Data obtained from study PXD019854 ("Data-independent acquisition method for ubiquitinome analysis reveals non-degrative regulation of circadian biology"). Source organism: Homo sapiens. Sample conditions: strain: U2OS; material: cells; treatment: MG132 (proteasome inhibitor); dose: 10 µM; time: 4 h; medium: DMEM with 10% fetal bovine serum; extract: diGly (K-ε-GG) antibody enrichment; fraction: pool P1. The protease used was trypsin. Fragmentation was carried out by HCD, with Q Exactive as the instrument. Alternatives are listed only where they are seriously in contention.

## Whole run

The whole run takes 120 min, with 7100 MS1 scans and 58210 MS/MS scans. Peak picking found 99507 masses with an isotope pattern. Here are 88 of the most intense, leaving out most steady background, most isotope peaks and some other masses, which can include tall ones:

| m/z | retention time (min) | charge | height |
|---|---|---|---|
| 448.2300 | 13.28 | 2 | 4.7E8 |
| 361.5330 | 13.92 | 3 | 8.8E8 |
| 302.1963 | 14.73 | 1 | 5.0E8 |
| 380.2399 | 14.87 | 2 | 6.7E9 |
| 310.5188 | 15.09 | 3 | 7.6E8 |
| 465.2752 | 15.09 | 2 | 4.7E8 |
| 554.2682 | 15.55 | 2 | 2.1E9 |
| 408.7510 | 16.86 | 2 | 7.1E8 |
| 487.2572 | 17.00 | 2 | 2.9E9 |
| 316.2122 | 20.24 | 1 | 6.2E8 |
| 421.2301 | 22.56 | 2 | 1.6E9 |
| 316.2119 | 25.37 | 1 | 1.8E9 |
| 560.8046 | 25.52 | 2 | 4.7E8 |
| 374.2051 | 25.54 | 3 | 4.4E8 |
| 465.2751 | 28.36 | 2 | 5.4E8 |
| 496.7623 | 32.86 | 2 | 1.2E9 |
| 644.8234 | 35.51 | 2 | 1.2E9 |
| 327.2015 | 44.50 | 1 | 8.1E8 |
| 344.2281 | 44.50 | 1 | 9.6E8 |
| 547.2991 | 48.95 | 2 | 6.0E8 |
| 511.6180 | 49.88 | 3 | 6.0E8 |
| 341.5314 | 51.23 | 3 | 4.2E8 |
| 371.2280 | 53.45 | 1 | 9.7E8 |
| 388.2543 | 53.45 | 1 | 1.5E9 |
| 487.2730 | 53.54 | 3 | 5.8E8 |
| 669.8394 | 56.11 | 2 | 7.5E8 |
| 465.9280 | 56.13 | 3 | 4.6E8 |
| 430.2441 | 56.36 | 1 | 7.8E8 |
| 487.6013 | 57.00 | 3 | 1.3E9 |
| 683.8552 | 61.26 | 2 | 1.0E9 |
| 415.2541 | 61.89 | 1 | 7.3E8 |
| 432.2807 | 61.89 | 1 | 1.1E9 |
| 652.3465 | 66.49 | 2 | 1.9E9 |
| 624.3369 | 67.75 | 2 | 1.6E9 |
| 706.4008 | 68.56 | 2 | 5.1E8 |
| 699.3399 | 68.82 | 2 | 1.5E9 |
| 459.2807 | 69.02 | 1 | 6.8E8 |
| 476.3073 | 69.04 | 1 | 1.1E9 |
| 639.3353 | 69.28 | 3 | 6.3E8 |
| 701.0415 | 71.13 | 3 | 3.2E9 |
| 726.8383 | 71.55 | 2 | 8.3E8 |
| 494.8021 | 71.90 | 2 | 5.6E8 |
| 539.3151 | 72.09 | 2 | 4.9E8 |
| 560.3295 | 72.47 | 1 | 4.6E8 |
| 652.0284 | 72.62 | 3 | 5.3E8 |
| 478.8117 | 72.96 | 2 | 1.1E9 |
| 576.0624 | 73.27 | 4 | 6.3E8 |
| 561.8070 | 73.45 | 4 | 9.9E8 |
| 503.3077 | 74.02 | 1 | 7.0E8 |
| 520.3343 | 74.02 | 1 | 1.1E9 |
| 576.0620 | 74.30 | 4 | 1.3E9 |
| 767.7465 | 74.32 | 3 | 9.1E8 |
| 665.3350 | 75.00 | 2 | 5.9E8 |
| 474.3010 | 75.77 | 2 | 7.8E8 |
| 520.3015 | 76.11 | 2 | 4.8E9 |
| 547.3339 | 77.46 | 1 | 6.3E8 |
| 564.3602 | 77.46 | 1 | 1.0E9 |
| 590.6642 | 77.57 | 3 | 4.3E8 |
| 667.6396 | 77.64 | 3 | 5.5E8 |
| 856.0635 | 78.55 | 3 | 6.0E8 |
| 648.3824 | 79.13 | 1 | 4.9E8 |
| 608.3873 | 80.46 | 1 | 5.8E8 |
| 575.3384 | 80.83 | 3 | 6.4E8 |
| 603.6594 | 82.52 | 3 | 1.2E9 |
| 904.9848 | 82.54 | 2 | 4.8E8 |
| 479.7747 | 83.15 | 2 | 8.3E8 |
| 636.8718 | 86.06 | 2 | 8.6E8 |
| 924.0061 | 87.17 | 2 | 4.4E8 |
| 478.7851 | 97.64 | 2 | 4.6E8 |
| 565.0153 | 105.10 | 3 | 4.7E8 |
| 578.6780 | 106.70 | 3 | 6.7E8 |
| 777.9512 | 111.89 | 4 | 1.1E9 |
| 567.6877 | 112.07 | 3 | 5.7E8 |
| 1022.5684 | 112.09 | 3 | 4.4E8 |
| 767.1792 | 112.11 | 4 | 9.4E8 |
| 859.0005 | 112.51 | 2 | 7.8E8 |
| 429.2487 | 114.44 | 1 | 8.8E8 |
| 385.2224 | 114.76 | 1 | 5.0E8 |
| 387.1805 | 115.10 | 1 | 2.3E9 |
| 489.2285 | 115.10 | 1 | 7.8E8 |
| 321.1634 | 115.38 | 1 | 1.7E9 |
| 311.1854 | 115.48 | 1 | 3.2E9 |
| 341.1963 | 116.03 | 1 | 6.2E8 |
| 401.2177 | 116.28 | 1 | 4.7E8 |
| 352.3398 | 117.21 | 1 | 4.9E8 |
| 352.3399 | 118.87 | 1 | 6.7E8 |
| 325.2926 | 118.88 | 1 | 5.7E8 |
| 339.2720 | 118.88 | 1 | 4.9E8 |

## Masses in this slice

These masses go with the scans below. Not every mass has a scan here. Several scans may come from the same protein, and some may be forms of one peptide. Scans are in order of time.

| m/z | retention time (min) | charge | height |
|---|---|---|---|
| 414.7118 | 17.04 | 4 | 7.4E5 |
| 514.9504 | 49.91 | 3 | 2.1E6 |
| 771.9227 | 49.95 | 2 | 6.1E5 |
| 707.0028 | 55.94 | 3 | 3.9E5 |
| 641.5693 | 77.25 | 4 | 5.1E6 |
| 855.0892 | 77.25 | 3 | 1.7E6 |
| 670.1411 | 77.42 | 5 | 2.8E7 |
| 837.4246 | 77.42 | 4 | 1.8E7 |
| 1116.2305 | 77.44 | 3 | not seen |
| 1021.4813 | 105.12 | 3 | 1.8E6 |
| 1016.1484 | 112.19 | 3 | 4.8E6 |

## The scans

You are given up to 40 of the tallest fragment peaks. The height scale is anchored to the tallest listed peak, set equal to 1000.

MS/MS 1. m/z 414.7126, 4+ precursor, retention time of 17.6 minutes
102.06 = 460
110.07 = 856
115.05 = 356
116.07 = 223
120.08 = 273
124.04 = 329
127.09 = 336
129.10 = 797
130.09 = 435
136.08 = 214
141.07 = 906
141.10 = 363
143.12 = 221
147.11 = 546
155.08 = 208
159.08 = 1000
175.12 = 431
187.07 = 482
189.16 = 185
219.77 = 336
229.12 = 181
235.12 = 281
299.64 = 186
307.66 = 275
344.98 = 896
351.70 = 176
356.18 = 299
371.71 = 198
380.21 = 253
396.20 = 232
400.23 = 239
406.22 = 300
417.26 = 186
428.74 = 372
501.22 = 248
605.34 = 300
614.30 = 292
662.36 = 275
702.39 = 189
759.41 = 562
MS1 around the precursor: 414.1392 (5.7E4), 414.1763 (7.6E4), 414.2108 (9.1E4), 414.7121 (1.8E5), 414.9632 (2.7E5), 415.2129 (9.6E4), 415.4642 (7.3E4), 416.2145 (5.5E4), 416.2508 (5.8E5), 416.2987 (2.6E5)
Candidate peptides:
  GEPHHELPPGSTK[GG]R - 0.99
Fragment matches: [(175.12, "y1 +R"), (417.26, "y2 +K[GG]"), (605.34, "y4 +ST"), (662.36, "y5 +G"), (759.41, "y6 +P"), (380.21, "y6^2"), (428.74, "y7^2 +P"), (187.07, "b2 +GE"), (159.08, "a2"), (501.22, "internal EPHH"), (614.30, "internal PHHEL"), (102.06, "imm E"), (110.07, "imm H")]

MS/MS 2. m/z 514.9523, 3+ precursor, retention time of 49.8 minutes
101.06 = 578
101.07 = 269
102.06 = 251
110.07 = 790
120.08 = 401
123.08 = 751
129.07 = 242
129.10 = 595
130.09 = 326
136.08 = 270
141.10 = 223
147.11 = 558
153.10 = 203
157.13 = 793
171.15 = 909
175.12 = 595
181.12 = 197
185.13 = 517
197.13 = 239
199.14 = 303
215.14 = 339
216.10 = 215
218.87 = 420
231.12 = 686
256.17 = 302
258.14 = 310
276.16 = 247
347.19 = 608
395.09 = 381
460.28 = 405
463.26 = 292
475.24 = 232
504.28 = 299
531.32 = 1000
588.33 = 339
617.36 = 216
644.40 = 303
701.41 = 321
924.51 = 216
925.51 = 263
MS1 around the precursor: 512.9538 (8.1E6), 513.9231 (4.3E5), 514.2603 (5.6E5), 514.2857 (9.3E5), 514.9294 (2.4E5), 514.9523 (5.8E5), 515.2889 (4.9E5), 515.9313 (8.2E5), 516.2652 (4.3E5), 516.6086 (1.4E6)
Candidate peptides:
  VVK[GG]EEEAIALAEK - 0.99
Fragment matches: [(147.11, "y1 +K"), (276.16, "y2 +E"), (347.19, "y3 +A"), (460.28, "y4 +L"), (531.32, "y5 +A"), (644.40, "y6 +I"), (199.14, "b2 +VV"), (129.10, "y1-H2O"), (130.09, "y1-NH3"), (258.14, "y2-H2O"), (171.15, "a2"), (256.17, "internal AIA"), (102.06, "imm E")]

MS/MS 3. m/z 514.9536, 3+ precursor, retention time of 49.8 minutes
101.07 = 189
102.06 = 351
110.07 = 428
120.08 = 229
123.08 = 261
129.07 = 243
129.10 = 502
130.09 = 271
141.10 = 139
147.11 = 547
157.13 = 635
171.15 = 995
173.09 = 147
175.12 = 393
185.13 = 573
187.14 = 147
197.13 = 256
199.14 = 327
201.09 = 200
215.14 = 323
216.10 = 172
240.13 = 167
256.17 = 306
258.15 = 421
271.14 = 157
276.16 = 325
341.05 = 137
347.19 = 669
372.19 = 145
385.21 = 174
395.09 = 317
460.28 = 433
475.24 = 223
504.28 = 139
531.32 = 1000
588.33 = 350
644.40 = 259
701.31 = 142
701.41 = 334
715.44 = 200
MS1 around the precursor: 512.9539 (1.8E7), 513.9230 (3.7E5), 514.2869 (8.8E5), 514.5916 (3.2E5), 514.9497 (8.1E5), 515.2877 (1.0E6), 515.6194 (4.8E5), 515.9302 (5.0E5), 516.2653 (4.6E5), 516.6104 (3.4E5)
Same precursor as scan 2 and at about the same time. The peaks in common include that scan's b2, y1, y2, y3, y4, y5 and y6.
Candidate peptides:
  VVK[GG]EEEAIALAEK - 0.99
Fragment matches: [(147.11, "y1 +K"), (276.16, "y2 +E"), (347.19, "y3 +A"), (460.28, "y4 +L"), (531.32, "y5 +A"), (644.40, "y6 +I"), (715.44, "y7 +A"), (199.14, "b2 +VV"), (129.10, "y1-H2O"), (130.09, "y1-NH3"), (258.15, "y2-H2O"), (171.15, "a2"), (157.13, "internal AI-CO"), (173.09, "internal EA-CO"), (185.13, "internal AI"), (201.09, "internal EA"), (256.17, "internal AIA"), (372.19, "internal K[GG]E"), (385.21, "internal EAIA"), (102.06, "imm E")]

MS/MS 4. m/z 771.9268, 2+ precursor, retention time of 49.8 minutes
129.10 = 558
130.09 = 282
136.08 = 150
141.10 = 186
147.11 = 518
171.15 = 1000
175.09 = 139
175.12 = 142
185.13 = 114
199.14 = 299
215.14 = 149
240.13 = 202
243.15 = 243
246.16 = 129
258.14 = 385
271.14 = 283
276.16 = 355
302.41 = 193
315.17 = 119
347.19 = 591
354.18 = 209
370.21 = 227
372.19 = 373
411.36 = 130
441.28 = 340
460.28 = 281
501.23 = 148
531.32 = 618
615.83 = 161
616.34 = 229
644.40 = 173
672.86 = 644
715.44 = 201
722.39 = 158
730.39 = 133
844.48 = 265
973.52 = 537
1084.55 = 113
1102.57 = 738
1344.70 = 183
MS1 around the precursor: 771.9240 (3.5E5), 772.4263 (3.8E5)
Same neutral mass as scan 3, at another charge and at about the same time. Shared peaks include scan 3's b2, y1, y2, y3, y4, y5, y6 and y7.
Candidate peptides:
  VVK[GG]EEEAIALAEK - 0.99
Fragment matches: [(147.11, "y1 +K"), (276.16, "y2 +E"), (347.19, "y3 +A"), (460.28, "y4 +L"), (531.32, "y5 +A"), (644.40, "y6 +I"), (715.44, "y7 +A"), (844.48, "y8 +E"), (973.52, "y9 +E"), (1102.57, "y10 +E"), (1344.70, "y11 +K[GG]"), (672.86, "y11^2"), (722.39, "y12^2 +V"), (199.14, "b2 +VV"), (441.28, "b3 +K[GG]"), (129.10, "y1-H2O"), (130.09, "y1-NH3"), (258.14, "y2-H2O"), (1084.55, "y10-H2O"), (171.15, "a2"), (185.13, "internal AI"), (354.18, "internal K[GG]E-H2O"), (372.19, "internal K[GG]E"), (501.23, "internal K[GG]EE")]

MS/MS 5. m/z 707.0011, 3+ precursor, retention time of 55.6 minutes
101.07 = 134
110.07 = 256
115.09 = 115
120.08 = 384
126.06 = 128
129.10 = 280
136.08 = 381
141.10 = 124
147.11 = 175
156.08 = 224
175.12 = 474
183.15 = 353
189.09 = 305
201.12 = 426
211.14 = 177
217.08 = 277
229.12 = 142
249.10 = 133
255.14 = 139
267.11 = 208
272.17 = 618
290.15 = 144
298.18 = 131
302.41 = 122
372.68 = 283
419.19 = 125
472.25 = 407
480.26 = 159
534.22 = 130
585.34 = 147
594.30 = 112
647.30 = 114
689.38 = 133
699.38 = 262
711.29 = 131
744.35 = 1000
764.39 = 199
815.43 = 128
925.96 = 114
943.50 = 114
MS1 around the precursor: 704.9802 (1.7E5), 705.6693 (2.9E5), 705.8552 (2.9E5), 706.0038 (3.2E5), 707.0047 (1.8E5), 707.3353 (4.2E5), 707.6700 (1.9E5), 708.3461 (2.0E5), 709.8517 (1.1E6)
Candidate peptides:
  EHNSNFK[GG]AGYIPIDEDR - 0.90
Fragment matches: [(175.12, "y1 +R"), (290.15, "y2 +D"), (419.19, "y3 +E"), (534.22, "y4 +D"), (647.30, "y5 +I"), (744.35, "y6 +P"), (372.68, "y6^2"), (267.11, "b2 +EH"), (249.10, "b2-H2O"), (711.29, "b6-H2O"), (110.07, "imm H"), (120.08, "imm F"), (136.08, "imm Y")]

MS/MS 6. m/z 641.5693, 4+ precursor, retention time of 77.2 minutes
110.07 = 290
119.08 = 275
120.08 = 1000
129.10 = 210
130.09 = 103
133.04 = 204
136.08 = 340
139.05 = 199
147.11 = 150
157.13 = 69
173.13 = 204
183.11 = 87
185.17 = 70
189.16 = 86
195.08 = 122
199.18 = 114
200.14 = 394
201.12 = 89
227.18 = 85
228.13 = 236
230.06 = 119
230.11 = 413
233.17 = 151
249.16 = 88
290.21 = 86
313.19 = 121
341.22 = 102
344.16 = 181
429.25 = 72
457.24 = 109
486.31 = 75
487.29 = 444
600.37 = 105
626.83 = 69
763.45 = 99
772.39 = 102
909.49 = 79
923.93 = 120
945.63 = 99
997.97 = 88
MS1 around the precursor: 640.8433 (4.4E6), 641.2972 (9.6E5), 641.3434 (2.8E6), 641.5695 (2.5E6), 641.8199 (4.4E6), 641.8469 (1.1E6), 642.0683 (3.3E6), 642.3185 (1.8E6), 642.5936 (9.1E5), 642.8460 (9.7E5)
Candidate peptides:
  TQNILFSTDYETHEFHLPSGVK - 0.90
Fragment matches: [(147.11, "y1 +K"), (487.29, "y5"), (600.37, "y6 +L"), (772.39, "y13^2"), (923.93, "y16^2 +STD"), (230.11, "b2 +TQ"), (344.16, "b3 +N"), (457.24, "b4 +I"), (129.10, "y1-H2O"), (130.09, "y1-NH3"), (429.25, "a4"), (199.18, "internal IL-CO"), (200.14, "internal NI-CO"), (227.18, "internal IL"), (228.13, "internal NI"), (341.22, "internal NIL"), (110.07, "imm H"), (120.08, "imm F"), (136.08, "imm Y")]

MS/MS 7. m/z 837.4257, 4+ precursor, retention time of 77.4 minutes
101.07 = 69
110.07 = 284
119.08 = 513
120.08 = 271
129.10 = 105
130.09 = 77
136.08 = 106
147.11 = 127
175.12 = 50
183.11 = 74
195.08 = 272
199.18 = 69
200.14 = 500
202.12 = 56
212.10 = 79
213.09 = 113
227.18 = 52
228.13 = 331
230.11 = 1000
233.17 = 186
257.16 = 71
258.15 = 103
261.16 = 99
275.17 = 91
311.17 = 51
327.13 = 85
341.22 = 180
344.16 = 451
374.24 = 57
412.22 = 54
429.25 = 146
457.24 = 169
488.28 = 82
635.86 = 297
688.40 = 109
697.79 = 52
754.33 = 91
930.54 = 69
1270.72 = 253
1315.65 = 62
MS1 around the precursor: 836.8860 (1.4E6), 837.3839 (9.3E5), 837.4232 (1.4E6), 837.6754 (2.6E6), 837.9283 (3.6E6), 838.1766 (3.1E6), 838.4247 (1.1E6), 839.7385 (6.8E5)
Relative to scan 6, this peptide measures about 783.43 Da heavier. The peaks in common include that scan's b2, b3, b4 and y1. Shifted by that mass, divided by the ion's charge: scan 6's y5 to 1270.72 (y11 here), y16^2 to 1315.65 (y22^2 here).
Candidate peptides:
  TQNILFSTDYETHEFHLPSGVK[GG]SLNVQK - 0.90
Fragment matches: [(147.11, "y1 +K"), (275.17, "y2 +Q"), (374.24, "y3 +V"), (488.28, "y4 +N"), (688.40, "y6 +SL"), (930.54, "y7 +K[GG]"), (1270.72, "y11"), (635.86, "y11^2"), (1315.65, "y22^2"), (230.11, "b2 +TQ"), (344.16, "b3 +N"), (457.24, "b4 +I"), (129.10, "y1-H2O"), (130.09, "y1-NH3"), (257.16, "y2-H2O"), (258.15, "y2-NH3"), (212.10, "b2-H2O"), (213.09, "b2-NH3"), (327.13, "b3-NH3"), (202.12, "a2"), (429.25, "a4"), (199.18, "internal IL-CO"), (200.14, "internal NI-CO"), (227.18, "internal IL"), (228.13, "internal NI"), (233.17, "internal LF-CO"), (261.16, "internal LF"), (341.22, "internal NIL"), (101.07, "imm Q"), (110.07, "imm H"), (120.08, "imm F"), (136.08, "imm Y")]

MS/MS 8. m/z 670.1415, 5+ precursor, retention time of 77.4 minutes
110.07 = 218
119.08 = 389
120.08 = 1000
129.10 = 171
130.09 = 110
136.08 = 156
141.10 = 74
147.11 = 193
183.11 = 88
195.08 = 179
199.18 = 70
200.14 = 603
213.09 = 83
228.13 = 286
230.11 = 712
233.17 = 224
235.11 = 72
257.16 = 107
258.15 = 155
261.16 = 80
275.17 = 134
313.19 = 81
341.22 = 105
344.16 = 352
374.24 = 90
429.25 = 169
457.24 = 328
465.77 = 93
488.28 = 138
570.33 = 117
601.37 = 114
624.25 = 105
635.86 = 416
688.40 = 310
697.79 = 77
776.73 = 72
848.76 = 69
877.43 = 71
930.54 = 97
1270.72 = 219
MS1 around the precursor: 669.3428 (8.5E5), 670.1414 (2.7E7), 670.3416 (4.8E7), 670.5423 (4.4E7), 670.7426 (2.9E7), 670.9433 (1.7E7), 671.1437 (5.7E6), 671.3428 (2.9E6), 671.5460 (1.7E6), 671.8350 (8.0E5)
The same neutral mass as scan 7, at another charge and at about the same time. The peaks in common include that scan's y1, y2, y3, y4, y6, y7, y11 and y11^2.
Candidate peptides:
  TQNILFSTDYETHEFHLPSGVK[GG]SLNVQK - 0.90
Fragment matches: [(147.11, "y1 +K"), (275.17, "y2 +Q"), (374.24, "y3 +V"), (488.28, "y4 +N"), (601.37, "y5 +L"), (688.40, "y6 +S"), (930.54, "y7 +K[GG]"), (465.77, "y7^2"), (1270.72, "y11"), (635.86, "y11^2"), (877.43, "y22^3"), (230.11, "b2 +TQ"), (344.16, "b3 +N"), (457.24, "b4 +I"), (570.33, "b5 +L"), (129.10, "y1-H2O"), (130.09, "y1-NH3"), (257.16, "y2-H2O"), (258.15, "y2-NH3"), (213.09, "b2-NH3"), (429.25, "a4"), (200.14, "internal NI-CO"), (228.13, "internal NI"), (233.17, "internal LF-CO"), (235.11, "internal FS"), (261.16, "internal LF"), (341.22, "internal NIL"), (110.07, "imm H"), (120.08, "imm F"), (136.08, "imm Y")]

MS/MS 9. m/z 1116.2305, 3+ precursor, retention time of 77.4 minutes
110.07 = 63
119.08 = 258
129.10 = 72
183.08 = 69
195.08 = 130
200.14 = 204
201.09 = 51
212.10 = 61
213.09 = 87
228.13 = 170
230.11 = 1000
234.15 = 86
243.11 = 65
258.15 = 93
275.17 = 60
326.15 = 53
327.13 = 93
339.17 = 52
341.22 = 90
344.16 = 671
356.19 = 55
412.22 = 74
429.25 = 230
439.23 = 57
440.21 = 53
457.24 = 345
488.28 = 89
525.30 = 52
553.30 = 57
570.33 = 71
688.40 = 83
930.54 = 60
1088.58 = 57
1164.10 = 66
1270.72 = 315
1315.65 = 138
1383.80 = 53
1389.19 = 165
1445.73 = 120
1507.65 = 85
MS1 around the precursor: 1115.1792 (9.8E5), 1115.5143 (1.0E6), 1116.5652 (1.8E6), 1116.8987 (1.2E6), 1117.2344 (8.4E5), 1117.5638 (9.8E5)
The same neutral mass as scan 8, at another charge and at about the same time. Recurring here: that scan's b3, b4, b5, y2, y4, y6, y7 and y11.
Candidate peptides:
  TQNILFSTDYETHEFHLPSGVK[GG]SLNVQK - 0.90
Fragment matches: [(275.17, "y2 +QK"), (488.28, "y4 +NV"), (688.40, "y6 +SL"), (930.54, "y7 +K[GG]"), (1270.72, "y11"), (1383.80, "y12 +L"), (1164.10, "y19^2"), (1315.65, "y22^2 +STD"), (1389.19, "y23^2 +F"), (1445.73, "y24^2 +L"), (230.11, "b2 +TQ"), (344.16, "b3 +N"), (457.24, "b4 +I"), (570.33, "b5 +L"), (129.10, "y1-H2O"), (258.15, "y2-NH3"), (212.10, "b2-H2O"), (213.09, "b2-NH3"), (326.15, "b3-H2O"), (327.13, "b3-NH3"), (439.23, "b4-H2O"), (440.21, "b4-NH3"), (553.30, "b5-NH3"), (429.25, "a4"), (200.14, "internal NI-CO"), (228.13, "internal NI"), (243.11, "internal QN"), (341.22, "internal NIL"), (356.19, "internal QNI"), (110.07, "imm H")]

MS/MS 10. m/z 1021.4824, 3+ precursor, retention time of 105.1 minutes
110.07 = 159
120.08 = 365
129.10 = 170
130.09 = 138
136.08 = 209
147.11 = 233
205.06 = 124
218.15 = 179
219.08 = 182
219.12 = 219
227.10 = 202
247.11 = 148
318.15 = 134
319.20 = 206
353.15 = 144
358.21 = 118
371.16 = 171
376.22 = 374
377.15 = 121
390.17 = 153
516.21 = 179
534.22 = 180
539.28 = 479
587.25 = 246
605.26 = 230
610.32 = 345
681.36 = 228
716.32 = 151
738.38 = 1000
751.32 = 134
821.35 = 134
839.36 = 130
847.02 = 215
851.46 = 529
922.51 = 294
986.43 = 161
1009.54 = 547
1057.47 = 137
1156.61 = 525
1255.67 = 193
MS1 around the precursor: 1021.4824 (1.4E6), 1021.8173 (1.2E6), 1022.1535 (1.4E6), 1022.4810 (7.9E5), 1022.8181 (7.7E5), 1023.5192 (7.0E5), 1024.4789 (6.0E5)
Candidate peptides:
  SGPEYASFFAVM[Oxidation]GASAAM[Oxidation]VFSALGAAYGTAK - 0.99
Fragment matches: [(147.11, "y1 +K"), (218.15, "y2 +A"), (319.20, "y3 +T"), (376.22, "y4 +G"), (539.28, "y5 +Y"), (610.32, "y6 +A"), (681.36, "y7 +A"), (738.38, "y8 +G"), (851.46, "y9 +L"), (922.51, "y10 +A"), (1009.54, "y11 +S"), (1255.67, "y13 +VF"), (371.16, "b4"), (534.22, "b5 +Y"), (605.26, "b6 +A"), (839.36, "b8 +SF"), (986.43, "b9 +F"), (1057.47, "b10 +A"), (129.10, "y1-H2O"), (130.09, "y1-NH3"), (358.21, "y4-H2O"), (353.15, "b4-H2O"), (516.21, "b5-H2O"), (587.25, "b6-H2O"), (821.35, "b8-H2O"), (205.06, "internal M[Oxidation]G"), (219.08, "internal AM[Oxidation]"), (219.12, "internal VM[Oxidation]-CO"), (227.10, "internal PE"), (247.11, "internal VM[Oxidation]"), (318.15, "internal AVM[Oxidation]"), (377.15, "internal SAAM[Oxidation]"), (390.17, "internal PEY"), (120.08, "imm F"), (136.08, "imm Y")]

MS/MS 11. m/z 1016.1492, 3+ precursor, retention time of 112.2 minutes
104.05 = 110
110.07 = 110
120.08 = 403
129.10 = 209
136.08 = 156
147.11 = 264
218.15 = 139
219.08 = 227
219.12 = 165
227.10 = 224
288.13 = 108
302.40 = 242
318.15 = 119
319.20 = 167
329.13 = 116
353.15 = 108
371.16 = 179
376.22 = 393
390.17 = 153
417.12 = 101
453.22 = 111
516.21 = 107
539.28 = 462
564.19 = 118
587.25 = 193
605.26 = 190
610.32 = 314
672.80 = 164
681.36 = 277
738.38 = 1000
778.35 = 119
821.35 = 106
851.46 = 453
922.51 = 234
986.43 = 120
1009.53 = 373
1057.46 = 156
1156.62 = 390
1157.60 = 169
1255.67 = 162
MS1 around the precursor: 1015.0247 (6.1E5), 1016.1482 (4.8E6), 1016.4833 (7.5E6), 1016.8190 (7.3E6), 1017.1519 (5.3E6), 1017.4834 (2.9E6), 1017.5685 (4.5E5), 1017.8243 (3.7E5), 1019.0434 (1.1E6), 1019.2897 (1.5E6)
Against scan 10, the neutral mass is about 16.00 Da lighter. Recurring here: that scan's y5, y6, y7, y8, y9, y10, y11 and y13.
Candidate peptides:
  SGPEYASFFAVMGASAAM[Oxidation]VFSALGAAYGTAK - 0.80
  SGPEYASFFAVM[Oxidation]GASAAMVFSALGAAYGTAK - 0.20
Too few site-determining ions to place the modification firmly.
Fragment matches for the first candidate: [(147.11, "y1 +K"), (218.15, "y2 +A"), (319.20, "y3 +T"), (376.22, "y4 +G"), (539.28, "y5 +Y"), (610.32, "y6 +A"), (681.36, "y7 +A"), (738.38, "y8 +G"), (851.46, "y9 +L"), (922.51, "y10 +A"), (1009.53, "y11 +S"), (1255.67, "y13 +VF"), (371.16, "b4"), (605.26, "b6 +YA"), (986.43, "b9 +SFF"), (1057.46, "b10 +A"), (129.10, "y1-H2O"), (353.15, "b4-H2O"), (516.21, "b5-H2O"), (587.25, "b6-H2O"), (821.35, "b8-H2O"), (219.08, "internal AM[Oxidation]"), (227.10, "internal PE"), (318.15, "internal AM[Oxidation]V"), (390.17, "internal PEY"), (453.22, "internal ASFF"), (104.05, "imm M"), (120.08, "imm F"), (136.08, "imm Y")]

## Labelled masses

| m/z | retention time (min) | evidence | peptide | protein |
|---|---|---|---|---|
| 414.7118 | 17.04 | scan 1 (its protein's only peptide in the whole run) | GEPHHELPPGSTK[GG]R | TP53 (rests on one peptide) |
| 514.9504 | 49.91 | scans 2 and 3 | VVK[GG]EEEAIALAEK | RAB27A |
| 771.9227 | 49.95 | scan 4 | VVK[GG]EEEAIALAEK | RAB27A |
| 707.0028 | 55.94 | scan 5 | EHNSNFK[GG]AGYIPIDEDR | SGCB |
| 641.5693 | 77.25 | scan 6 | TQNILFSTDYETHEFHLPSGVK | SGCB |
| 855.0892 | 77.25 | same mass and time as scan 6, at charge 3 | TQNILFSTDYETHEFHLPSGVK | SGCB |
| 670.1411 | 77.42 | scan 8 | TQNILFSTDYETHEFHLPSGVK[GG]SLNVQK | SGCB |
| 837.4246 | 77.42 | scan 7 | TQNILFSTDYETHEFHLPSGVK[GG]SLNVQK | SGCB |
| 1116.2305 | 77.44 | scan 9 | TQNILFSTDYETHEFHLPSGVK[GG]SLNVQK | SGCB |
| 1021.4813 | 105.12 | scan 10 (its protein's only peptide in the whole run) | SGPEYASFFAVM[Oxidation]GASAAM[Oxidation]VFSALGAAYGTAK | ATP6V0C (rests on one peptide) |
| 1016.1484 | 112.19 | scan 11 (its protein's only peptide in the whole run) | SGPEYASFFAVMGASAAM[Oxidation]VFSALGAAYGTAK (site uncertain) | ATP6V0C (rests on one peptide) |

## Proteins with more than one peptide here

- Scans 5, 6, 7, 8 and 9: 3 peptides of Beta-sarcoglycan (SGCB, Q16585). These scans cover residues 35-51 and 175-202 of its 318 residues.